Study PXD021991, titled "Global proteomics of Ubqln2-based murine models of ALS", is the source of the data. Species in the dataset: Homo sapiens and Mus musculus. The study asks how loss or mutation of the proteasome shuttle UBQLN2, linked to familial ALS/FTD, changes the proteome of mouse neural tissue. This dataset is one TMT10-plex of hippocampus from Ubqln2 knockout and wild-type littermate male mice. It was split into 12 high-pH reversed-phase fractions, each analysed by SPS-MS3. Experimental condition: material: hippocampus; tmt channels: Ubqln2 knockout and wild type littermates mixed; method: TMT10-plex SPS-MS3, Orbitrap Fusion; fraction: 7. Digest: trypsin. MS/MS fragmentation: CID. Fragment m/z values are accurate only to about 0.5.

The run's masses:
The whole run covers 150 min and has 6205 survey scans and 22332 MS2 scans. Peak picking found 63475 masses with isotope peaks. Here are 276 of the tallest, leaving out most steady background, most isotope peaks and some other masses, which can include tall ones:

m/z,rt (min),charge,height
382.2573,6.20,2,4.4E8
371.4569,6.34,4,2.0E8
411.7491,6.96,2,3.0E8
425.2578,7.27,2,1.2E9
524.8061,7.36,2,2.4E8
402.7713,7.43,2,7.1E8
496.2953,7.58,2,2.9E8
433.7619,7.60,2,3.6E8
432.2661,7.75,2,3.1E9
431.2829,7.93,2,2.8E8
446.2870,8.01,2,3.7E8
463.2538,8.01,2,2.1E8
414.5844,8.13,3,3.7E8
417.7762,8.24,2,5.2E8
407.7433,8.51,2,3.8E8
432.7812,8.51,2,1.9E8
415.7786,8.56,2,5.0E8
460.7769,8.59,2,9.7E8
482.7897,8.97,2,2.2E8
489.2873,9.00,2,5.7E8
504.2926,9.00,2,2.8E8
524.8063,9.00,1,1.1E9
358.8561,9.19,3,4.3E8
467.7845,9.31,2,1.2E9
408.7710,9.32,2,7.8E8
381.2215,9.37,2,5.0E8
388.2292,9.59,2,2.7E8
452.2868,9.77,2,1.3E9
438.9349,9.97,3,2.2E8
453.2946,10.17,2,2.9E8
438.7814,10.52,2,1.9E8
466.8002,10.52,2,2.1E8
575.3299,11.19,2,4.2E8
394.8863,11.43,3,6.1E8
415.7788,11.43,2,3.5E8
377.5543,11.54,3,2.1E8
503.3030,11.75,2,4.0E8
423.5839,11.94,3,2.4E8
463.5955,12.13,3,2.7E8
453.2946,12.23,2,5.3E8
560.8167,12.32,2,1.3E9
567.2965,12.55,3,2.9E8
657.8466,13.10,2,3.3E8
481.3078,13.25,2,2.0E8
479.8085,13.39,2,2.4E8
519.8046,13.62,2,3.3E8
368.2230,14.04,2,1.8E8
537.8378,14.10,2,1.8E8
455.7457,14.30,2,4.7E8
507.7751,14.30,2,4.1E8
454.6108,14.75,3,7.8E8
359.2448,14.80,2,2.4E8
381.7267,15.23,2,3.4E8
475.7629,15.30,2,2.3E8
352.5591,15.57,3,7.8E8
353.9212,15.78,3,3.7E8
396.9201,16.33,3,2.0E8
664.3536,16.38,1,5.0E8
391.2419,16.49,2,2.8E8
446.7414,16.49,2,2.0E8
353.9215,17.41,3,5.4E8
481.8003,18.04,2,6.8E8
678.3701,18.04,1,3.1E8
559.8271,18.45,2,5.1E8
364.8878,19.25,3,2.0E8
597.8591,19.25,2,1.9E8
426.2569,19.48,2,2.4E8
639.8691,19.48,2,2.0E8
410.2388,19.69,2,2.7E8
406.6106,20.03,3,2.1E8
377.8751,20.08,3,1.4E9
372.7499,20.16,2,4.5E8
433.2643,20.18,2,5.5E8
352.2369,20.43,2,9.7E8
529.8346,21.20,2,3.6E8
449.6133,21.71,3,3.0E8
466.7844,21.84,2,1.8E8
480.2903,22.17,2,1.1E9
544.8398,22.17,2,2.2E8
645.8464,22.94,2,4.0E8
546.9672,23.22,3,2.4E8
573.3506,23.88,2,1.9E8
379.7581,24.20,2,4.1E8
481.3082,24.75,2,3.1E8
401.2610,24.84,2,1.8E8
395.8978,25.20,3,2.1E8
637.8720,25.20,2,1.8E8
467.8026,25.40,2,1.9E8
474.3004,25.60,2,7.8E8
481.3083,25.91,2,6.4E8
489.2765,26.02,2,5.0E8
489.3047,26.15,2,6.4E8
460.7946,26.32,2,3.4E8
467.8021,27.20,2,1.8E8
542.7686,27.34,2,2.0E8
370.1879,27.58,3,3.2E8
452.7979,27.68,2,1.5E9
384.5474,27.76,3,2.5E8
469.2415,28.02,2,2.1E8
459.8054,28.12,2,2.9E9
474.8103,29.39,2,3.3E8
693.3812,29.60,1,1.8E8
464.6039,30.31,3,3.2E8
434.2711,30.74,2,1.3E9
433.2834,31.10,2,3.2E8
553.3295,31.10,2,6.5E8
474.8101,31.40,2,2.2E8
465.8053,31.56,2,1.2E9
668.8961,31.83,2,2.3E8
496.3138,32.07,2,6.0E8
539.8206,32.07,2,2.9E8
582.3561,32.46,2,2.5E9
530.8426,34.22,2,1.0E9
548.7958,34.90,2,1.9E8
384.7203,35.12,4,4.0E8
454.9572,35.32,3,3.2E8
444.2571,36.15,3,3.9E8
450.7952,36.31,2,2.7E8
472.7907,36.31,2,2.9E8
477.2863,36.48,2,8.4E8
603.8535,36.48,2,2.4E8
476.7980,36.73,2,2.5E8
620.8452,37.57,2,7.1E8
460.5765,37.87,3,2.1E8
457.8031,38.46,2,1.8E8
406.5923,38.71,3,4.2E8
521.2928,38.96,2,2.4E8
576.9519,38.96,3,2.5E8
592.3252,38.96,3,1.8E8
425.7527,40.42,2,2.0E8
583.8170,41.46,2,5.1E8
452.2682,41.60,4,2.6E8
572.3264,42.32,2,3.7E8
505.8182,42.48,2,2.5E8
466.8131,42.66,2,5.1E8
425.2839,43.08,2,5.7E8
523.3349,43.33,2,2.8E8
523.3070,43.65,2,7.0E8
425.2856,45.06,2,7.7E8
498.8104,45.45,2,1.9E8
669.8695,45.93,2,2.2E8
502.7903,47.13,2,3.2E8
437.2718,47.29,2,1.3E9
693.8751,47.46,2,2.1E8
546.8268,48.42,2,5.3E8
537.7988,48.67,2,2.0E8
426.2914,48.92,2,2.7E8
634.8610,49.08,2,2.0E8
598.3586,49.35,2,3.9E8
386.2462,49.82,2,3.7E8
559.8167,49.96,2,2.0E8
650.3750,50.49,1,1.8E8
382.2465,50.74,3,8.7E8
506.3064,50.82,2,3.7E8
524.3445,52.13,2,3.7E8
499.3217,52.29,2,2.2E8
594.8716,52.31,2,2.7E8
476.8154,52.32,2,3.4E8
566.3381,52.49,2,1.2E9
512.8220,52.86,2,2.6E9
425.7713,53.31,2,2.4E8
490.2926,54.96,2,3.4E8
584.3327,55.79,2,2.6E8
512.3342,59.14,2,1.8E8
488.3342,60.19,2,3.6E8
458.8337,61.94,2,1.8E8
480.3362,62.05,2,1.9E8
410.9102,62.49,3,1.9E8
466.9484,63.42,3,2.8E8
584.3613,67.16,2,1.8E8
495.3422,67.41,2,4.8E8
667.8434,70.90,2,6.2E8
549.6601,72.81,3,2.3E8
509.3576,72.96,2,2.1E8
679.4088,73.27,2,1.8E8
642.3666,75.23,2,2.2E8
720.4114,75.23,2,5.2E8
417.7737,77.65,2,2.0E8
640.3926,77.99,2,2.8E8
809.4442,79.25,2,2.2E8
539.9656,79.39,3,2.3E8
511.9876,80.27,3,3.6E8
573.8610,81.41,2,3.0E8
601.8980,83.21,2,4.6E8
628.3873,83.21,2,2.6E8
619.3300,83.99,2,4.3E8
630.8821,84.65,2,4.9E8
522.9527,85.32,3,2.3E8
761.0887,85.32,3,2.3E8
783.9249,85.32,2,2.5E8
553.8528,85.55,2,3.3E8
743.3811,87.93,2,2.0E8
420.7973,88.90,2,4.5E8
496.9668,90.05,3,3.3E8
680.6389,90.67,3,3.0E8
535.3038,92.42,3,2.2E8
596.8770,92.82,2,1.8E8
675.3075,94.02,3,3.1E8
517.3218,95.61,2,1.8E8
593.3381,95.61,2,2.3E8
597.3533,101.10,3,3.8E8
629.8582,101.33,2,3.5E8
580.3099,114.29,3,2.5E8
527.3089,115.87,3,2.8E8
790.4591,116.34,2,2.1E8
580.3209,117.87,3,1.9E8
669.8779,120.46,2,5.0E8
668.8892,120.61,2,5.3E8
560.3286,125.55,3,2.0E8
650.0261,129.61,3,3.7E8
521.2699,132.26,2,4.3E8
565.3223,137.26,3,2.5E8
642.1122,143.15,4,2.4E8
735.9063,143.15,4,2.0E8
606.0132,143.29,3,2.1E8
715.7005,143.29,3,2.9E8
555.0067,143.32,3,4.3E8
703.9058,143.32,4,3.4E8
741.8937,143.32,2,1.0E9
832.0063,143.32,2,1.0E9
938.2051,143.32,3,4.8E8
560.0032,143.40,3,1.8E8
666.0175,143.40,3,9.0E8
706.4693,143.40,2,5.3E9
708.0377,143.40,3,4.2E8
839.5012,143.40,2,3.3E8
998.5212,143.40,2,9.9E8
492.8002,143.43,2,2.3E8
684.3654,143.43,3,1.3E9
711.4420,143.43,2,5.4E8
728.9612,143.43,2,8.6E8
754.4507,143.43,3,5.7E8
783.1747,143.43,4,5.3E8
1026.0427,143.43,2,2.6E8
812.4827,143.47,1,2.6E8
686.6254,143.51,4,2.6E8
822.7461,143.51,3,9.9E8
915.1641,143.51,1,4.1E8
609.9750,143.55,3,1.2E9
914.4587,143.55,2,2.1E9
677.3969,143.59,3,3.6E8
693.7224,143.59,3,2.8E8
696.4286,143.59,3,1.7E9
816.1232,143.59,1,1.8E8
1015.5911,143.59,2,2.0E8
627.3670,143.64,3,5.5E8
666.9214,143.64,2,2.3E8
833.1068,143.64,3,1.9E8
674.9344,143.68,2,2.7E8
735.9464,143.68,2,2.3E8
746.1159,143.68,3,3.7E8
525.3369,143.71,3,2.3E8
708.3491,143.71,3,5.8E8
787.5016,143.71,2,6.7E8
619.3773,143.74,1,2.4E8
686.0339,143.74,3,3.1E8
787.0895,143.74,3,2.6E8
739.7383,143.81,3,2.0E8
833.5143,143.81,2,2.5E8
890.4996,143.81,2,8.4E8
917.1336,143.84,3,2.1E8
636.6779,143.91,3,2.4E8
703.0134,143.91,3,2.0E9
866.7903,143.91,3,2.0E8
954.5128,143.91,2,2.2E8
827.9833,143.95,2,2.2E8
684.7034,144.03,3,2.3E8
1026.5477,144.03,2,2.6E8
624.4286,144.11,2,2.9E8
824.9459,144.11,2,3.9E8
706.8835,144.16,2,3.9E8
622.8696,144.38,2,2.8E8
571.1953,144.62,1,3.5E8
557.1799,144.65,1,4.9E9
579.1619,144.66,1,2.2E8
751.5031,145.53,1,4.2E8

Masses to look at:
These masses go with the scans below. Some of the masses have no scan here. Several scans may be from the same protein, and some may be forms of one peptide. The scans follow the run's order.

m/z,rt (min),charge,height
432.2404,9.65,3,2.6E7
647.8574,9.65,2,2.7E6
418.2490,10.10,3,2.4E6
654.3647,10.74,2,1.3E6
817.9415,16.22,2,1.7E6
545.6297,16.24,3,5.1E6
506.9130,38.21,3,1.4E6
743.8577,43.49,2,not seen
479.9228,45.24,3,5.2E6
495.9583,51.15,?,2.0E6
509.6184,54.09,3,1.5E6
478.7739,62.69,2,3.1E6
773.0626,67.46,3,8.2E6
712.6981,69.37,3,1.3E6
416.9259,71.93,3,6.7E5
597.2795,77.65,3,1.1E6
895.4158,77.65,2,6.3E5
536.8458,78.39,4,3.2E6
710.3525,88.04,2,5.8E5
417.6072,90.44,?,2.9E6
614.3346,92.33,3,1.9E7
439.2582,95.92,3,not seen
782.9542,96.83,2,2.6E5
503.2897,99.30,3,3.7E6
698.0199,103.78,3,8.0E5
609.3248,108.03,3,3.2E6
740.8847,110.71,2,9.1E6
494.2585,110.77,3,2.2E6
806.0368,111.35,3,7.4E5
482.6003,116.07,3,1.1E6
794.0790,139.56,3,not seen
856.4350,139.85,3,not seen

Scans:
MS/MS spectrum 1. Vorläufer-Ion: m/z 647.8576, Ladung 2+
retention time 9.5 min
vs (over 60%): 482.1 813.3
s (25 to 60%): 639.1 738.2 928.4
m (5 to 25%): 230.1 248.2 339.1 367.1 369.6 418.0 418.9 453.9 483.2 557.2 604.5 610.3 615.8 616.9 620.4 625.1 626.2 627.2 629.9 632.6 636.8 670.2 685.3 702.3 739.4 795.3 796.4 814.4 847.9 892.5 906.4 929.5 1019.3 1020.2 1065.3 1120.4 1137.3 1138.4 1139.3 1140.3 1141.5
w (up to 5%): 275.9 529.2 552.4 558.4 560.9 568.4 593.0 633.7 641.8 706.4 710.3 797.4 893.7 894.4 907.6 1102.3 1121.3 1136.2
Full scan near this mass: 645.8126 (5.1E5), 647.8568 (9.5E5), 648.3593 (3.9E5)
Best match: [TMT6plex]-HDQQPAITR
Reliability: 0.99
Fragment annotation: 557.2 -> y(5) | 685.3 -> y(6) +Q | 813.3 -> y(7) +Q | 928.4 -> y(8) +D | 367.1 -> b(1) +[TMT6plex]-H | 482.1 -> b(2) +D | 610.3 -> b(3) +Q | 738.2 -> b(4) +Q | 369.6 -> b(4)^2 | 906.4 -> b(6) +PA | 1019.3 -> b(7) +I | 1120.4 -> b(8) +T | 795.3 -> y(7)-H2O | 339.1 -> a(1) | 710.3 -> a(4) | 639.1 -> precursor-H2O^2 | 483.2 -> b(2)+i | 739.4 -> b(4)+i | 814.4 -> y(7)+i | 907.6 -> b(6)+i | 929.5 -> y(8)+i | 1121.3 -> b(8)+i

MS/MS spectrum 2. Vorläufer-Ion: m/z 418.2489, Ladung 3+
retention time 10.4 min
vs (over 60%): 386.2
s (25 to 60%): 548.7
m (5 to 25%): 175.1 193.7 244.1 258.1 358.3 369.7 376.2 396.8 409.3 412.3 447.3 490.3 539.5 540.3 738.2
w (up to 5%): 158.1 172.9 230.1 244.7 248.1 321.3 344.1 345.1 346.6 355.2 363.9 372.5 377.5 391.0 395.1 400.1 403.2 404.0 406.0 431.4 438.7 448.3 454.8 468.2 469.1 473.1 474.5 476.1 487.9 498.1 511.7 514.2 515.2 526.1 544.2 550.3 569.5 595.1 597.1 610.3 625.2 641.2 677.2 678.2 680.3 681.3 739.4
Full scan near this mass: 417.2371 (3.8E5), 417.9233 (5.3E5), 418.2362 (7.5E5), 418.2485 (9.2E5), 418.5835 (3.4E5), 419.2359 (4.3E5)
Best match: [TMT6plex]-REPPAQAVR
Reliability: 0.99
Fragment annotation: 175.1 -> y(1) +R | 345.1 -> y(3) +AV | 473.1 -> y(4) +Q | 544.2 -> y(5) +A | 641.2 -> y(6) +P | 738.2 -> y(7) +P | 369.7 -> y(7)^2 | 386.2 -> b(1) +[TMT6plex]-R | 258.1 -> b(2)^2 +E | 454.8 -> b(6)^2 | 490.3 -> b(7)^2 +A | 358.3 -> a(1) | 412.3 -> precursor-H2O^3 | 739.4 -> y(7)+i

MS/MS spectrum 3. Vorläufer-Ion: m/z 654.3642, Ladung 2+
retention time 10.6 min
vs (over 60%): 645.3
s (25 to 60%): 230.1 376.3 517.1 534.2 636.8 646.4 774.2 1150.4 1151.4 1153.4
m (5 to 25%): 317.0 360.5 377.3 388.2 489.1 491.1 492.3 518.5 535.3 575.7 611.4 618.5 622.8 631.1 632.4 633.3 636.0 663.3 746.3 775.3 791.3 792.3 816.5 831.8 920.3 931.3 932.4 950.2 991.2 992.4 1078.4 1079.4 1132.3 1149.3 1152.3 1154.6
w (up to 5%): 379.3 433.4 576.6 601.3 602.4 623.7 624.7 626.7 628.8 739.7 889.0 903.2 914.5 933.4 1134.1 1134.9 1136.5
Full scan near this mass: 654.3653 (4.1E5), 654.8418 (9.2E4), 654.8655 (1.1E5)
Best match: [TMT6plex]-SAEQEGTK[TMT6plex]
Reliability: 0.99
Fragment annotation: 376.3 -> y(1) +K[TMT6plex] | 534.2 -> y(3) +GT | 663.3 -> y(4) +E | 791.3 -> y(5) +Q | 920.3 -> y(6) +E | 991.2 -> y(7) +A | 317.0 -> b(1) +[TMT6plex]-S | 388.2 -> b(2) +A | 517.1 -> b(3) +E | 774.2 -> b(5) +QE | 932.4 -> b(7) +GT | 489.1 -> a(3) | 746.3 -> a(5) | 377.3 -> y(1)+i | 535.3 -> y(3)+i | 775.3 -> b(5)+i | 792.3 -> y(5)+i | 933.4 -> b(7)+i | 992.4 -> y(7)+i

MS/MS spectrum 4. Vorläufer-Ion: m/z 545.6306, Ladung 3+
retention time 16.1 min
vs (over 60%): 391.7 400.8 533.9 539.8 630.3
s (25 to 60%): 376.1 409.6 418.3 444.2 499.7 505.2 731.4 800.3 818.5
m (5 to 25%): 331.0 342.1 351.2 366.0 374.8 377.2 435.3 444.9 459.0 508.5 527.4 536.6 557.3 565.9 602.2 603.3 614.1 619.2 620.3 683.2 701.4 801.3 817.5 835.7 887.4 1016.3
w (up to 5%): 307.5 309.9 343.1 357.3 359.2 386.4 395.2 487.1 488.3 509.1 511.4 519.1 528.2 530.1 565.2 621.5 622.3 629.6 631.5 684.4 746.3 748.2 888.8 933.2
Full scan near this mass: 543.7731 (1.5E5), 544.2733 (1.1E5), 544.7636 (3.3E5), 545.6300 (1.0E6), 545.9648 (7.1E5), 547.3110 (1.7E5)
Best match: [TMT6plex]-QQQSVSENEK[TMT6plex]
Reliability: 0.99
Fragment annotation: 376.1 -> y(1) +K[TMT6plex] | 505.2 -> y(2) +E | 619.2 -> y(3) +N | 418.3 -> y(5)^2 +SE | 614.1 -> b(3) +[TMT6plex]-QQQ | 800.3 -> b(5) +SV | 400.8 -> b(5)^2 | 887.4 -> b(6) +S | 444.2 -> b(6)^2 | 1016.3 -> b(7) +E | 508.5 -> b(7)^2 | 630.3 -> b(9)^2 +NE | 487.1 -> y(2)-H2O | 602.2 -> y(3)-NH3 | 683.2 -> b(4)-H2O | 391.7 -> b(5)-H2O^2 | 435.3 -> b(6)-H2O^2 | 499.7 -> b(7)-H2O^2 | 539.8 -> precursor-H2O^3 | 377.2 -> y(1)+i | 603.3 -> y(3)-NH3+i | 620.3 -> y(3)+i | 801.3 -> b(5)+i

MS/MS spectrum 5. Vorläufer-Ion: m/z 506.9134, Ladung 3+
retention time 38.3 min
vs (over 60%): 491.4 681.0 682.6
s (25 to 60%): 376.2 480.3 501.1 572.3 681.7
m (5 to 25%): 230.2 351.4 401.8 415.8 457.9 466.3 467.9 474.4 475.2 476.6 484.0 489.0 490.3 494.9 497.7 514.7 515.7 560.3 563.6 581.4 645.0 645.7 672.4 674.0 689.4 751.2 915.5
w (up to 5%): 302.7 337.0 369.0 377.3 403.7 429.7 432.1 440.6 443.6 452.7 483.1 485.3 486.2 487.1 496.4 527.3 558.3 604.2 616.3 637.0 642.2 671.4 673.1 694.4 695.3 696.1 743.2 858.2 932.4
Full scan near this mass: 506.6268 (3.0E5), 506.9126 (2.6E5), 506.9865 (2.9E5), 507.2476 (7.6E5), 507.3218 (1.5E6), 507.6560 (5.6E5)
Best match: [TMT6plex]-C[Carbamidomethyl]VATN[Deamidated]AHGTDSR
Reliability: 0.75
Fragment annotation: 672.4 -> y(6) | 743.2 -> y(7) +A | 858.2 -> y(8) +N[Deamidated] | 429.7 -> y(8)^2 | 480.3 -> y(9)^2 +T | 560.3 -> b(3) +[TMT6plex]-C[Carbamidomethyl]VA | 572.3 -> b(9)^2 | 501.1 -> precursor-H2O^3

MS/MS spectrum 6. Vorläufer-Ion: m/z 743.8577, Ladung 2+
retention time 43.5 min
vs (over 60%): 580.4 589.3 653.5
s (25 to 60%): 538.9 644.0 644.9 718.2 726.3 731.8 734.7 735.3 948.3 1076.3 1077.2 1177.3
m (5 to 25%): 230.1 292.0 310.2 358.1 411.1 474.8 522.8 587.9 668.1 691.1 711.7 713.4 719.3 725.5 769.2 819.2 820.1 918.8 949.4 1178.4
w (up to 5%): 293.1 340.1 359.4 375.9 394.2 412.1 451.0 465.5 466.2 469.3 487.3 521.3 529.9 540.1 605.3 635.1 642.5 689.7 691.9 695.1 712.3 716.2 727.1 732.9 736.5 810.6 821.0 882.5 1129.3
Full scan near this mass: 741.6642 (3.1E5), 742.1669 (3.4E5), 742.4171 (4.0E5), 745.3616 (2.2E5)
Best match: [TMT6plex]-QSC[Carbamidomethyl]ITEQTQY
Reliability: 0.99
Fragment annotation: 411.1 -> y(3) +TQY | 668.1 -> y(5) +EQ | 769.2 -> y(6) +T | 1129.3 -> y(9) +SC[Carbamidomethyl]I | 358.1 -> b(1) +[TMT6plex]-Q | 605.3 -> b(3) +SC[Carbamidomethyl] | 718.2 -> b(4) +I | 819.2 -> b(5) +T | 948.3 -> b(6) +E | 1076.3 -> b(7) +Q | 1177.3 -> b(8) +T | 292.0 -> y(2)-H2O | 734.7 -> precursor-H2O^2 | 412.1 -> y(3)+i | 719.3 -> b(4)+i | 820.1 -> b(5)+i | 949.4 -> b(6)+i | 1077.2 -> b(7)+i | 1178.4 -> b(8)+i

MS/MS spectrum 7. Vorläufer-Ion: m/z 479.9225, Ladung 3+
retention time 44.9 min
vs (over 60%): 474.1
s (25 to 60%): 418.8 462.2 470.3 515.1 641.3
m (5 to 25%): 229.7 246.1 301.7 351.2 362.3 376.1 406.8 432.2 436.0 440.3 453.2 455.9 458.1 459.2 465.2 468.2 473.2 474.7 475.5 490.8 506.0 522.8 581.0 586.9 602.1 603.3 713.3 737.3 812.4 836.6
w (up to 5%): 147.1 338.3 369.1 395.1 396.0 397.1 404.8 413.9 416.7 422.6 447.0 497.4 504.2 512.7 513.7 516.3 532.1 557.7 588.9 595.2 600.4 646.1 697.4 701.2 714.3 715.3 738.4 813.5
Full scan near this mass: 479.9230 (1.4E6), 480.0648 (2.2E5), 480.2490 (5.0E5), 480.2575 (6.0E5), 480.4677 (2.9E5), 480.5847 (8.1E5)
Best match: [TMT6plex]-PSPPEVSGPADR
Reliability: 0.70
Fragment annotation: 458.1 -> y(4) | 515.1 -> y(5) +G | 602.1 -> y(6) +S | 301.7 -> y(6)^2 | 701.2 -> y(7) +V | 351.2 -> y(7)^2 | 512.7 -> y(10)^2 +PPE | 737.3 -> b(5) | 418.8 -> b(6)^2 +V | 462.2 -> b(7)^2 +S | 490.8 -> b(8)^2 +G | 474.1 -> precursor-H2O^3 | 459.2 -> y(4)+i | 516.3 -> y(5)+i | 603.3 -> y(6)+i | 738.4 -> b(5)+i

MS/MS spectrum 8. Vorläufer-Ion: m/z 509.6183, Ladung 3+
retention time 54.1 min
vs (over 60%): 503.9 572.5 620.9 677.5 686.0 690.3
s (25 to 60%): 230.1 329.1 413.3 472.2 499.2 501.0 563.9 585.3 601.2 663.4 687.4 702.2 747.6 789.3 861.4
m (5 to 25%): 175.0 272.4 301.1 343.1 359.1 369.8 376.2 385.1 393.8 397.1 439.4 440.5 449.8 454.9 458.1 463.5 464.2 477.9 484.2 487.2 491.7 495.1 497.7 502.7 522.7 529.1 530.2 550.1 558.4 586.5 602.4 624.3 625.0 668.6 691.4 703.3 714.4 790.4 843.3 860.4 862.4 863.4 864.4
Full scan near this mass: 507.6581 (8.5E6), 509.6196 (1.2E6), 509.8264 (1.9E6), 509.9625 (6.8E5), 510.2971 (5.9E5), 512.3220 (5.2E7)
Best match: [TMT6plex]-ELTESHAEIIR
Reliability: 0.99
Fragment annotation: 175.0 -> y(1) +R | 530.2 -> y(4) +EII | 601.2 -> y(5) +A | 301.1 -> y(5)^2 | 369.8 -> y(6)^2 +H | 413.3 -> y(7)^2 +S | 477.9 -> y(8)^2 +E | 585.3 -> y(10)^2 +LT | 359.1 -> b(1) +[TMT6plex]-E | 472.2 -> b(2) +L | 702.2 -> b(4) +TE | 789.3 -> b(5) +S | 499.2 -> b(7)^2 +HA | 563.9 -> b(8)^2 +E | 602.4 -> y(5)+i | 703.3 -> b(4)+i | 790.4 -> b(5)+i

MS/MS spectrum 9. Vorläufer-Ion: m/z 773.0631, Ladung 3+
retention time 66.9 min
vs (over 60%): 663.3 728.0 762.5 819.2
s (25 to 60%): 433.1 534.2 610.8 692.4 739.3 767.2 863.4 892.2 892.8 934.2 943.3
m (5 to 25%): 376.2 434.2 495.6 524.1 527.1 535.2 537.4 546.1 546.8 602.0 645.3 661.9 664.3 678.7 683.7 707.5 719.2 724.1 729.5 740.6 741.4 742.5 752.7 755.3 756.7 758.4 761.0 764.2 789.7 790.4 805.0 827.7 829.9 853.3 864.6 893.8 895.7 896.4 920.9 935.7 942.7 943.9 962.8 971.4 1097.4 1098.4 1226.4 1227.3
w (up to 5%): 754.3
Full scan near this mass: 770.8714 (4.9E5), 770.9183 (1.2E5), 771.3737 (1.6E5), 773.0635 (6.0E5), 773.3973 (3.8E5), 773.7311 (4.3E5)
Best match: [TMT6plex]-APEPN[Deamidated]NHTEYASIETGK[TMT6plex]
Reliability: 0.75
Next best: [TMT6plex]-APEPNN[Deamidated]HTEYASIETGK[TMT6plex] (prob. 0.20)
The peaks do not settle the modification site.
Fragment annotation for the first candidate: 376.2 -> y(1) +K[TMT6plex] | 433.1 -> y(2) +G | 534.2 -> y(3) +T | 663.3 -> y(4) +E | 863.4 -> y(6) +SI | 1097.4 -> y(8) +YA | 789.7 -> y(12)^2 | 895.7 -> y(14)^2 +PN[Deamidated] | 739.3 -> b(5) | 853.3 -> b(6) +N | 495.6 -> b(7)^2 +H | 546.1 -> b(8)^2 +T | 610.8 -> b(9)^2 +E | 692.4 -> b(10)^2 +Y | 728.0 -> b(11)^2 +A | 827.7 -> b(13)^2 +SI | 892.2 -> b(14)^2 +E | 943.3 -> b(15)^2 +T | 971.4 -> b(16)^2 +G | 758.4 -> y(5)-H2O | 527.1 -> y(12)^3 or b(3) | 683.7 -> b(10)-NH3^2 or b(10)-H2O^2 | 719.2 -> b(11)-NH3^2 or b(11)-H2O^2 | 962.8 -> b(16)-NH3^2 or b(16)-H2O^2 | 767.2 -> precursor-H2O^3 | 434.2 -> y(2)+i | 535.2 -> y(3)+i | 864.6 -> y(6)+i | 1098.4 -> y(8)+i

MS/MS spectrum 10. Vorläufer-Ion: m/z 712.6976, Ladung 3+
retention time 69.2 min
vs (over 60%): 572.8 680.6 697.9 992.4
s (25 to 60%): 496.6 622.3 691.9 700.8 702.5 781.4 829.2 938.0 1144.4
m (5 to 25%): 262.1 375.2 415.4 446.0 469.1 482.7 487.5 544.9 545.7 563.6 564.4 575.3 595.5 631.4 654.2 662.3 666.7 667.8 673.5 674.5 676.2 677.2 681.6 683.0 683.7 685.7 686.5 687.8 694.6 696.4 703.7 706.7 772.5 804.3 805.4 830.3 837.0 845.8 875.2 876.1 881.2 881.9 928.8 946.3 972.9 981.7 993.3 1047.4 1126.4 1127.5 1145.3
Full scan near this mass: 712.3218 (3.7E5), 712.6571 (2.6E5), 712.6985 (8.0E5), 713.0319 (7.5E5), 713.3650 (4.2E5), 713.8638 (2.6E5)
Best match: [TMT6plex]-EPSGTAGYPTAAQTEALSR
Reliability: 0.99
Fragment annotation: 262.1 -> y(2) +SR | 375.2 -> y(3) +L | 446.0 -> y(4) +A | 575.3 -> y(5) +E | 676.2 -> y(6) +T | 804.3 -> y(7) +Q | 875.2 -> y(8) +A | 946.3 -> y(9) +A | 1047.4 -> y(10) +T | 1144.4 -> y(11) +P | 572.8 -> y(11)^2 | 654.2 -> y(12)^2 +Y | 829.2 -> b(7) | 992.4 -> b(8) +Y | 496.6 -> b(8)^2 | 595.5 -> b(10)^2 +PT | 631.4 -> b(11)^2 +A | 666.7 -> b(12)^2 +A | 781.4 -> b(14)^2 +QT | 845.8 -> b(15)^2 +E | 881.9 -> b(16)^2 +A | 938.0 -> b(17)^2 +L | 981.7 -> b(18)^2 +S | 563.6 -> y(11)-H2O^2 | 622.3 -> b(11)-H2O^2 | 837.0 -> b(15)-H2O^2 | 928.8 -> b(17)-H2O^2 | 706.7 -> precursor-H2O^3 | 805.4 -> y(7)+i | 830.3 -> b(7)+i | 876.1 -> y(8)+i | 993.3 -> b(8)+i | 1145.3 -> y(11)+i

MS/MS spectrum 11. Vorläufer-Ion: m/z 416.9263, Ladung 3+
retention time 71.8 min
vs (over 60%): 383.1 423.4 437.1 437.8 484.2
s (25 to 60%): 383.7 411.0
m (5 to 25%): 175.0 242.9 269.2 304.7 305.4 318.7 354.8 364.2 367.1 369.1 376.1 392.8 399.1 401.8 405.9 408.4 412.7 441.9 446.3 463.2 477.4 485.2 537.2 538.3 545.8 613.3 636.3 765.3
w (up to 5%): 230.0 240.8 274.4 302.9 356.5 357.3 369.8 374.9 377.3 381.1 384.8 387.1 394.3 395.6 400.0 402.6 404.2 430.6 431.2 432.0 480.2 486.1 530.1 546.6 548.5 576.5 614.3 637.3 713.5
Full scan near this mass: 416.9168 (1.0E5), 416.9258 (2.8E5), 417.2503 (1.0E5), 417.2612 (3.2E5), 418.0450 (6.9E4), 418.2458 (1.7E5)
Best match: [TMT6plex]-HLGVEPLVR
Reliability: 0.99
Fragment annotation: 175.0 -> y(1) +R | 387.1 -> y(3) +LV | 484.2 -> y(4) +P | 242.9 -> y(4)^2 | 613.3 -> y(5) +E | 441.9 -> y(8)^2 +LGV | 367.1 -> b(1) +[TMT6plex]-H | 480.2 -> b(2) +L | 537.2 -> b(3) +G | 269.2 -> b(3)^2 | 636.3 -> b(4) +V | 318.7 -> b(4)^2 | 765.3 -> b(5) +E | 383.1 -> b(5)^2 | 369.1 -> y(3)-H2O | 376.1 -> y(7)-H2O^2 | 411.0 -> precursor-H2O^3 | 485.2 -> y(4)+i | 614.3 -> y(5)+i | 637.3 -> b(4)+i

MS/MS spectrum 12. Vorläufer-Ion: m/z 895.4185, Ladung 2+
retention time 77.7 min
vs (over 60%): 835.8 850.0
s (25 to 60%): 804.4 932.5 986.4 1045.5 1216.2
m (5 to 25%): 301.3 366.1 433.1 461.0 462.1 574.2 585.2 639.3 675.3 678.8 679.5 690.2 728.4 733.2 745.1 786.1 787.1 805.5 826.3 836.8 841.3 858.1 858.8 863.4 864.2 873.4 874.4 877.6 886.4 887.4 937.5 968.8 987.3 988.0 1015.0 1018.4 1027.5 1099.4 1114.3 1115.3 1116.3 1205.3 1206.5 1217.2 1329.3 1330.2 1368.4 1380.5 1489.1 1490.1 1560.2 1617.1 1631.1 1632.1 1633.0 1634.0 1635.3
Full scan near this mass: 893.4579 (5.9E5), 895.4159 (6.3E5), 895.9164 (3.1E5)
Best match: [TMT6plex]-AC[Carbamidomethyl]ITEQLC[Carbamidomethyl]YSC[Carbamidomethyl]R
Reliability: 0.99
Fragment annotation: 585.2 -> y(4) | 745.1 -> y(5) +C[Carbamidomethyl] | 858.1 -> y(6) +L | 986.4 -> y(7) +Q | 1115.3 -> y(8) +E | 1216.2 -> y(9) +T | 1329.3 -> y(10) +I | 301.3 -> b(1) +[TMT6plex]-A | 461.0 -> b(2) +C[Carbamidomethyl] | 574.2 -> b(3) +I | 675.3 -> b(4) +T | 804.4 -> b(5) +E | 932.5 -> b(6) +Q | 1045.5 -> b(7) +L | 1205.3 -> b(8) +C[Carbamidomethyl] | 1368.4 -> b(9) +Y | 786.1 -> b(5)-H2O | 1027.5 -> b(7)-H2O | 433.1 -> a(2) | 886.4 -> precursor-H2O^2 | 462.1 -> b(2)+i | 805.5 -> b(5)+i | 987.3 -> y(7)+i | 1217.2 -> y(9)+i | 1330.2 -> y(10)+i

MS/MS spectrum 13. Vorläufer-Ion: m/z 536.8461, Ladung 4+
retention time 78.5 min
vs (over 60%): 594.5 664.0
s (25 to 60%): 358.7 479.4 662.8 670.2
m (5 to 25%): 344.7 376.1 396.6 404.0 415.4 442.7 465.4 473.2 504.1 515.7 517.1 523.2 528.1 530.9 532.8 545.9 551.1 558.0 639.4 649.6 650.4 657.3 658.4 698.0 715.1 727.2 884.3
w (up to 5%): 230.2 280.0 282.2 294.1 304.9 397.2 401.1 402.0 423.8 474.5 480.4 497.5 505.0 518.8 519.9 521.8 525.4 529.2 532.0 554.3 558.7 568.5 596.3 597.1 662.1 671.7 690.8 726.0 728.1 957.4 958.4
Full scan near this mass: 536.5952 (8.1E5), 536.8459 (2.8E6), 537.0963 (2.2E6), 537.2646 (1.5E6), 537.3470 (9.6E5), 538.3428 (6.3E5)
Best match: [TMT6plex]-K[TMT6plex]EIQPPYK[TMT6plex]PK[TMT6plex]
Reliability: 0.99
Fragment annotation: 376.1 -> y(1) +K[TMT6plex] | 473.2 -> y(2) +P | 545.9 -> y(5)^2 +PYK[TMT6plex] | 594.5 -> y(6)^2 +P | 715.1 -> y(8)^2 +IQ | 358.7 -> b(2)^2 +[TMT6plex]-K[TMT6plex]E | 415.4 -> b(3)^2 +I | 479.4 -> b(4)^2 +Q | 528.1 -> b(5)^2 +P | 558.0 -> b(8)^3 +PYK[TMT6plex]

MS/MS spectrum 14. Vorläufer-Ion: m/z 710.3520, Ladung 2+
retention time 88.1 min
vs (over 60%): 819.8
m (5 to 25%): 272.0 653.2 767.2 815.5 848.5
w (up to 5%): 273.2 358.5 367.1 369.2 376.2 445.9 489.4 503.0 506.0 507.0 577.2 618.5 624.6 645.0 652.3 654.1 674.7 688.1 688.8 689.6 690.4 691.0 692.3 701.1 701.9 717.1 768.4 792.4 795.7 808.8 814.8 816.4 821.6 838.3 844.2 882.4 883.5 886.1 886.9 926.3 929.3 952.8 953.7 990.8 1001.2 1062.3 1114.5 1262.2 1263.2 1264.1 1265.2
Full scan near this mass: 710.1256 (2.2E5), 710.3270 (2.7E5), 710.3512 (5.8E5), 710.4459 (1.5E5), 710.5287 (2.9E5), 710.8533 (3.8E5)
Best match: [TMT6plex]-QMYDAYIMR
Reliability: 0.90
Fragment annotation: 653.2 -> y(5) | 1062.3 -> y(8) +MYD | 767.2 -> b(4) | 838.3 -> b(5) +A | 654.1 -> y(5)+i | 768.4 -> b(4)+i

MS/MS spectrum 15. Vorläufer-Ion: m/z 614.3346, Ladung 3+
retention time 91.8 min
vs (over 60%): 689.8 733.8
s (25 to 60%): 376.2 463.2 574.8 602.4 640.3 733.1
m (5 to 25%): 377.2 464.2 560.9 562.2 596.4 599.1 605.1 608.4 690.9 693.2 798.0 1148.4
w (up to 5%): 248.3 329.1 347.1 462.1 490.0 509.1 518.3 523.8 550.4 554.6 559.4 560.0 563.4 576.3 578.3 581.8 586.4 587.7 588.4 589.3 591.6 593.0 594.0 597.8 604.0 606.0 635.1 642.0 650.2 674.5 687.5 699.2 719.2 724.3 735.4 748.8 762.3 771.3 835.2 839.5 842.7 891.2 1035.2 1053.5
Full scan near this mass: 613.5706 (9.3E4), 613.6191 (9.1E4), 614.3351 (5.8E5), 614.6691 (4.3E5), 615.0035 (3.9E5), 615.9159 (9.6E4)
Best match: [TMT6plex]-SGPGAYESGIMVSK[TMT6plex]
Reliability: 0.99
Fragment annotation: 376.2 -> y(1) +K[TMT6plex] | 463.2 -> y(2) +S | 562.2 -> y(3) +V | 693.2 -> y(4) +M | 599.1 -> b(5) | 762.3 -> b(6) +Y | 891.2 -> b(7) +E | 1035.2 -> b(9) +SG | 1148.4 -> b(10) +I | 574.8 -> b(10)^2 | 640.3 -> b(11)^2 +M | 689.8 -> b(12)^2 +V | 733.8 -> b(13)^2 +S | 608.4 -> precursor-H2O^3 | 377.2 -> y(1)+i | 464.2 -> y(2)+i | 563.4 -> y(3)+i

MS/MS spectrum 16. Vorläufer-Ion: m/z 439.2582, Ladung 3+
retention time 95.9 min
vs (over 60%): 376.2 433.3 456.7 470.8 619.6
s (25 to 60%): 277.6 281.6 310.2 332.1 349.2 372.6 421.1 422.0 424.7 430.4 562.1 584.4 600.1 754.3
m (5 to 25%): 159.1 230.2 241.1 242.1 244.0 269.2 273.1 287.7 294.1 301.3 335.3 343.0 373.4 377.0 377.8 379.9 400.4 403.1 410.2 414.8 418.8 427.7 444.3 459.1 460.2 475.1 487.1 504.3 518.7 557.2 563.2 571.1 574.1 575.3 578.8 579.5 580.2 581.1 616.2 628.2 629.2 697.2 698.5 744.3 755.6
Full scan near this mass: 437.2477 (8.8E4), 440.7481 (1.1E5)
Best match: [TMT6plex]-IPPC[Carbamidomethyl]GWK[TMT6plex]
Reliability: 0.85
Fragment annotation: 376.2 -> y(1) +K[TMT6plex] | 562.1 -> y(2) +W | 281.6 -> y(2)^2 | 310.2 -> y(3)^2 +G | 487.1 -> y(6)^2 +PPC[Carbamidomethyl] | 343.0 -> b(1) +[TMT6plex]-I | 697.2 -> b(4) +PPC[Carbamidomethyl] | 349.2 -> b(4)^2 | 754.3 -> b(5) +G | 377.8 -> b(5)^2 | 470.8 -> b(6)^2 +W | 433.3 -> precursor-H2O^3 | 159.1 -> immonium W | 377.0 -> y(1)+i | 563.2 -> y(2)+i

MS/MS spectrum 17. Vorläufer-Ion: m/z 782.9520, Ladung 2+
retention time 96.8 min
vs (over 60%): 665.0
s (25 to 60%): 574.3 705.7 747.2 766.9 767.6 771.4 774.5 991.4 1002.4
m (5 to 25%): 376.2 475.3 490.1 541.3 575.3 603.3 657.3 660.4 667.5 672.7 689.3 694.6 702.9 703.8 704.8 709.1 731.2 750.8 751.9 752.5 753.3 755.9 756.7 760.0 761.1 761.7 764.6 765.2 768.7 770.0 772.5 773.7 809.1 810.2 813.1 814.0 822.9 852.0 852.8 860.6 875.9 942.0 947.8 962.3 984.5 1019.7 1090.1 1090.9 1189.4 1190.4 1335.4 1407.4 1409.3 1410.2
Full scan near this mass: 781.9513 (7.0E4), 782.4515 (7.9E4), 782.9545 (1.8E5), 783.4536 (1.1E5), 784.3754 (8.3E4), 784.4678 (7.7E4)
Best match: [TMT6plex]-PYLGSEDVVK[TMT6plex]
Reliability: 0.99
Fragment annotation: 376.2 -> y(1) +K[TMT6plex] | 475.3 -> y(2) +V | 574.3 -> y(3) +V | 689.3 -> y(4) +D | 962.3 -> y(7) +GSE | 490.1 -> b(2) +[TMT6plex]-PY | 603.3 -> b(3) +L | 660.4 -> b(4) +G | 747.2 -> b(5) +S | 991.4 -> b(7) +ED | 1189.4 -> b(9) +VV | 773.7 -> precursor-H2O^2 | 1190.4 -> b(9)+i

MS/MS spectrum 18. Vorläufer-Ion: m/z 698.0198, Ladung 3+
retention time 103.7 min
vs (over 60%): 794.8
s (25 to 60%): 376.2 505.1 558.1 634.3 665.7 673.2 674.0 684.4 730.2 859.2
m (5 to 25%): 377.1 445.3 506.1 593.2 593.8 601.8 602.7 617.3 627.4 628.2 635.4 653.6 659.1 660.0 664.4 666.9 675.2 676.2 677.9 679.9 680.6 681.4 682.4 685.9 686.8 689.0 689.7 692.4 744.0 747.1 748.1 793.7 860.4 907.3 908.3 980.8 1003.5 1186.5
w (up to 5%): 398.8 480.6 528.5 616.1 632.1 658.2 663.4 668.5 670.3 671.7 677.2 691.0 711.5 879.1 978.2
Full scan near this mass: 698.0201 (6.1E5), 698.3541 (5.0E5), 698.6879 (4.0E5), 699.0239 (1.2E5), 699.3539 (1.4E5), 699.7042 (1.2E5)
Best match: [TMT6plex]-HLQDEFDAC[Carbamidomethyl]LEEK[TMT6plex]
Reliability: 0.99
Fragment annotation: 376.2 -> y(1) +K[TMT6plex] | 505.1 -> y(2) +E | 634.3 -> y(3) +E | 747.1 -> y(4) +L | 907.3 -> y(5) +C[Carbamidomethyl] | 558.1 -> b(7)^2 | 593.2 -> b(8)^2 +A | 673.2 -> b(9)^2 +C[Carbamidomethyl] | 730.2 -> b(10)^2 +L | 794.8 -> b(11)^2 +E | 859.2 -> b(12)^2 +E | 617.3 -> y(3)-NH3 | 692.4 -> precursor-H2O^3 | 377.1 -> y(1)+i | 506.1 -> y(2)+i | 635.4 -> y(3)+i

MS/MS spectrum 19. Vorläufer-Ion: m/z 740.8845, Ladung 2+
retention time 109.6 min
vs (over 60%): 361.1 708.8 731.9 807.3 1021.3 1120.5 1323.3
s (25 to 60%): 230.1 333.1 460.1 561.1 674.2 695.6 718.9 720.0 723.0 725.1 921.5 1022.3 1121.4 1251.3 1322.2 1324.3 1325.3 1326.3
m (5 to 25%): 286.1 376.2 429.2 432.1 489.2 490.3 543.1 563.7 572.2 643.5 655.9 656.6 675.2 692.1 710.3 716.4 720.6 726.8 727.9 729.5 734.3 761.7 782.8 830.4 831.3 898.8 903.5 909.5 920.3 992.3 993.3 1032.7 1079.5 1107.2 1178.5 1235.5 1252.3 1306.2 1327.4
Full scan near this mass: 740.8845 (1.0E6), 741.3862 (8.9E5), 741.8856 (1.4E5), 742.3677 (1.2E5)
Best match: [TMT6plex]-MVTISC[Carbamidomethyl]WAGAR
Reliability: 0.99
Fragment annotation: 720.0 -> y(6) | 807.3 -> y(7) +S | 920.3 -> y(8) +I | 1021.3 -> y(9) +T | 1120.5 -> y(10) +V | 361.1 -> b(1) +[TMT6plex]-M | 460.1 -> b(2) +V | 561.1 -> b(3) +T | 674.2 -> b(4) +I | 921.5 -> b(6) +SC[Carbamidomethyl] | 1107.2 -> b(7) +W | 1178.5 -> b(8) +A | 1235.5 -> b(9) +G | 286.1 -> y(3)-NH3 | 333.1 -> a(1) | 432.1 -> a(2) | 543.1 -> b(3)-H2O or y(5)-NH3 | 731.9 -> precursor-H2O^2 | 675.2 -> b(4)+i | 1022.3 -> y(9)+i | 1121.4 -> y(10)+i

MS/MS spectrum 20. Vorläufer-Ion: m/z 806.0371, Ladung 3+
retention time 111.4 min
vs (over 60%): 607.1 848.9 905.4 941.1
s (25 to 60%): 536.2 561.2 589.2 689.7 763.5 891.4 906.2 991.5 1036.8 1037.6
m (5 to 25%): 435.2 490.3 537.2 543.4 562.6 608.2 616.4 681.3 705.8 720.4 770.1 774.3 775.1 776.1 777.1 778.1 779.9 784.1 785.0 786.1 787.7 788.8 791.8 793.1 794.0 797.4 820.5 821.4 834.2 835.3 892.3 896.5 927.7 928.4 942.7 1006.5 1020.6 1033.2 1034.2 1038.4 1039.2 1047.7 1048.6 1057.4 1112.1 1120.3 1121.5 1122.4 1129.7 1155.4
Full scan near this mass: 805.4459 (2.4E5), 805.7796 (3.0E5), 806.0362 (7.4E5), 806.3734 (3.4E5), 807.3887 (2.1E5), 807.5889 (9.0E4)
Best match: [TMT6plex]-GWSESEQSEEFGGGIATMER
Reliability: 0.99
Fragment annotation: 435.2 -> y(3) +MER | 536.2 -> y(4) +T | 607.1 -> y(5) +A | 720.4 -> y(6) +I | 777.1 -> y(7) +G | 834.2 -> y(8) +G | 891.4 -> y(9) +G | 1120.3 -> b(8) | 689.7 -> b(10)^2 +EE | 763.5 -> b(11)^2 +F | 791.8 -> b(12)^2 +G | 820.5 -> b(13)^2 +G | 848.9 -> b(14)^2 +G | 941.1 -> b(16)^2 +IA | 991.5 -> b(17)^2 +T | 1121.5 -> b(19)^2 +ME | 589.2 -> y(5)-H2O | 905.4 -> b(6) or b(15)^2 | 537.2 -> y(4)+i | 608.2 -> y(5)+i | 778.1 -> y(7)+i | 835.3 -> y(8)+i | 892.3 -> y(9)+i

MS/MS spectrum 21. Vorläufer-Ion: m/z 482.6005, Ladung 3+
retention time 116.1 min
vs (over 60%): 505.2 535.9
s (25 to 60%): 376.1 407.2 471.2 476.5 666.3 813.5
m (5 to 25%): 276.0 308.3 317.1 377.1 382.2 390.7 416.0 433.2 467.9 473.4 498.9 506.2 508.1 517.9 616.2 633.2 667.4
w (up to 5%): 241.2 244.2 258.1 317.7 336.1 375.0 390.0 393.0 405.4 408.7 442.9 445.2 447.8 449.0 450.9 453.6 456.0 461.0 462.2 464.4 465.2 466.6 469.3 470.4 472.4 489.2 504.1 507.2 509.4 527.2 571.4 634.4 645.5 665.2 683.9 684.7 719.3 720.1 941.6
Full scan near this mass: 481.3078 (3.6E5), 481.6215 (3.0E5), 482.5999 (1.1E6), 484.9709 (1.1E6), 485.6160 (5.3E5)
Best match: [TMT6plex]-FSAMFQEK[TMT6plex]
Reliability: 0.99
Fragment annotation: 376.1 -> y(1) +K[TMT6plex] | 505.2 -> y(2) +E | 633.2 -> y(3) +Q | 317.1 -> y(3)^2 | 390.7 -> y(4)^2 +F | 666.3 -> b(4) | 407.2 -> b(5)^2 +F | 471.2 -> b(6)^2 +Q | 535.9 -> b(7)^2 +E | 616.2 -> y(3)-NH3 | 382.2 -> y(4)-NH3^2 or y(4)-H2O^2 | 476.5 -> precursor-H2O^3 | 506.2 -> y(2)+i | 667.4 -> b(4)+i

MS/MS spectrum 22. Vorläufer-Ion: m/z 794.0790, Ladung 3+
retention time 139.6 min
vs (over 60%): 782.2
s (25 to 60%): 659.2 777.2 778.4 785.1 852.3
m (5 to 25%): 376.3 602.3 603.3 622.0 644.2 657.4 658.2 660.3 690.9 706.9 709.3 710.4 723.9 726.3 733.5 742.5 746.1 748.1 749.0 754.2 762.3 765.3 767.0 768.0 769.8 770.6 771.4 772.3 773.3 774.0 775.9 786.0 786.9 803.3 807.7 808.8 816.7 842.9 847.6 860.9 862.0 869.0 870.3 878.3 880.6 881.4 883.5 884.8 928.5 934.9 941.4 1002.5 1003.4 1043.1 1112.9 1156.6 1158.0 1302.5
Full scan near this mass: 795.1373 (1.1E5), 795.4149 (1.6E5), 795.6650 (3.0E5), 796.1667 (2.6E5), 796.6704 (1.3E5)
Best match: none found

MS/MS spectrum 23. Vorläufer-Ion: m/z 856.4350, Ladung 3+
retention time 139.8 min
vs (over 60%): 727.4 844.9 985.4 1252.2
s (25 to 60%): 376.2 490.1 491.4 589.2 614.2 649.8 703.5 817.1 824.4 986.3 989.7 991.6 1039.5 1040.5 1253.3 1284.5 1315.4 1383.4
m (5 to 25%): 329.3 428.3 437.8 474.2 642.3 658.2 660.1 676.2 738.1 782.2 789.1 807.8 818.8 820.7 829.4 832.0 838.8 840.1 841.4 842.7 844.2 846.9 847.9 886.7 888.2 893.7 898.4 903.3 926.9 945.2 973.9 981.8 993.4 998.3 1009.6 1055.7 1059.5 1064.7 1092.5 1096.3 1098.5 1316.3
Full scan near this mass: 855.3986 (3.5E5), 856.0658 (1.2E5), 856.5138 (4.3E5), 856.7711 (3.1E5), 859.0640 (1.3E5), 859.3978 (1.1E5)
Best match: [TMT6plex]-IMPAEFSSC[Carbamidomethyl]PLNSDEAVNK[TMT6plex]
Reliability: 0.99
Fragment annotation: 376.2 -> y(1) +K[TMT6plex] | 490.1 -> y(2) +N | 589.2 -> y(3) +V | 660.1 -> y(4) +A | 991.6 -> y(7) +SDE | 1315.4 -> y(10) +PLN | 658.2 -> y(10)^2 | 738.1 -> y(11)^2 +C[Carbamidomethyl] | 782.2 -> y(12)^2 +S | 474.2 -> b(2) +[TMT6plex]-IM | 1092.5 -> b(8) | 1252.2 -> b(9) +C[Carbamidomethyl] | 989.7 -> b(16)^2 | 1039.5 -> b(17)^2 +V | 1096.3 -> b(18)^2 +N | 642.3 -> b(4) or y(4)-H2O | 789.1 -> y(5) or b(12)^2 | 1253.3 -> b(9)+i | 1316.3 -> y(10)+i

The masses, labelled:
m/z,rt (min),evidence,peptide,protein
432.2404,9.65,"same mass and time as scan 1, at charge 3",[TMT6plex]-HDQQPAITR,Sirpa
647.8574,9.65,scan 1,[TMT6plex]-HDQQPAITR,Sirpa
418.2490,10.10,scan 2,[TMT6plex]-REPPAQAVR,Speg
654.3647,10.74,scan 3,[TMT6plex]-SAEQEGTK[TMT6plex],Icam5
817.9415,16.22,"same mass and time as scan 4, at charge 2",[TMT6plex]-QQQSVSENEK[TMT6plex],Ppp1r13b
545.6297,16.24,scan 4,[TMT6plex]-QQQSVSENEK[TMT6plex],Ppp1r13b
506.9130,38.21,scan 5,[TMT6plex]-C[Carbamidomethyl]VATN[Deamidated]AHGTDSR (uncertain),"Icam5, if the peptide is right"
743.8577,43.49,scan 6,[TMT6plex]-QSC[Carbamidomethyl]ITEQTQY,Cacna2d1
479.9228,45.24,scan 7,[TMT6plex]-PSPPEVSGPADR (uncertain),"Sirpa, if the peptide is right"
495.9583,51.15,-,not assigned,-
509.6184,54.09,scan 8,[TMT6plex]-ELTESHAEIIR,Abca8b
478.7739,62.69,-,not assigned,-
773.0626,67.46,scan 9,[TMT6plex]-APEPN[Deamidated]NHTEYASIETGK[TMT6plex] (site uncertain),Sirpa
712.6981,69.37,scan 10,[TMT6plex]-EPSGTAGYPTAAQTEALSR,Ctu2
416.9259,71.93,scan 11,[TMT6plex]-HLGVEPLVR,Speg
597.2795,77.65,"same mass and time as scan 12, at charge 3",[TMT6plex]-AC[Carbamidomethyl]ITEQLC[Carbamidomethyl]YSC[Carbamidomethyl]R,Ctu2
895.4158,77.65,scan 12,[TMT6plex]-AC[Carbamidomethyl]ITEQLC[Carbamidomethyl]YSC[Carbamidomethyl]R,Ctu2
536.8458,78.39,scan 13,[TMT6plex]-K[TMT6plex]EIQPPYK[TMT6plex]PK[TMT6plex],Prkcb
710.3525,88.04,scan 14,[TMT6plex]-QMYDAYIMR,Grk3
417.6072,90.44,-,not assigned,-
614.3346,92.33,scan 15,[TMT6plex]-SGPGAYESGIMVSK[TMT6plex],Cacna2d1
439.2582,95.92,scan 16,[TMT6plex]-IPPC[Carbamidomethyl]GWK[TMT6plex],Usp5
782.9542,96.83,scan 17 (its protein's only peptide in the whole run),[TMT6plex]-PYLGSEDVVK[TMT6plex],Ap4b1 (rests on one peptide)
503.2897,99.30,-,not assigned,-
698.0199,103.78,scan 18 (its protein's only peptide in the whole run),[TMT6plex]-HLQDEFDAC[Carbamidomethyl]LEEK[TMT6plex],Golga4 (rests on one peptide)
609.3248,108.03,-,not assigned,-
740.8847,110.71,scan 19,[TMT6plex]-MVTISC[Carbamidomethyl]WAGAR,Icam5
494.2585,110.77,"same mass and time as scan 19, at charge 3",[TMT6plex]-MVTISC[Carbamidomethyl]WAGAR,Icam5
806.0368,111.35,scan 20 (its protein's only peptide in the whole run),[TMT6plex]-GWSESEQSEEFGGGIATMER,Lima1 (rests on one peptide)
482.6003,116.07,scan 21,[TMT6plex]-FSAMFQEK[TMT6plex],Ppp1r13b
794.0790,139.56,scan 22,not assigned,-
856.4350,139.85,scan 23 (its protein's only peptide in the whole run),[TMT6plex]-IMPAEFSSC[Carbamidomethyl]PLNSDEAVNK[TMT6plex],Ester hydrolase C11orf54 homolog (Q91V76) (rests on one peptide)

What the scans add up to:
- Scans 1 and 9: 2 peptides of Tyrosine-protein phosphatase non-receptor type substrate 1 (Sirpa, P97797). These scans cover residues 336-344 and 455-471 of its 513 residues. Scan 7 may belong here too.
- Scans 2 and 11: 2 peptides of Striated muscle-specific serine/threonine-protein kinase (Speg, Q62407). These scans cover residues 226-234 and 636-644 of its 3262 residues.
- Scans 3 and 19: 2 peptides of Intercellular adhesion molecule 5 (Icam5, Q60625). These scans cover residues 291-298 and 339-349 of its 917 residues. Scan 5 may belong here too.
- Scans 4 and 21: 2 peptides of Apoptosis-stimulating of p53 protein 1 (Ppp1r13b, Q62415). These scans cover residues 166-175 and 217-224 of its 1087 residues.
- Scans 6 and 15: 2 peptides of Voltage-dependent calcium channel subunit alpha-2/delta-1 (Cacna2d1, O08532). These scans cover residues 783-796 and 972-981 of its 1103 residues.
- Scans 10 and 12: 2 peptides of Cytoplasmic tRNA 2-thiolation protein 2 (Ctu2, Q3U308). These scans cover residues 215-233 and 458-469 of its 514 residues.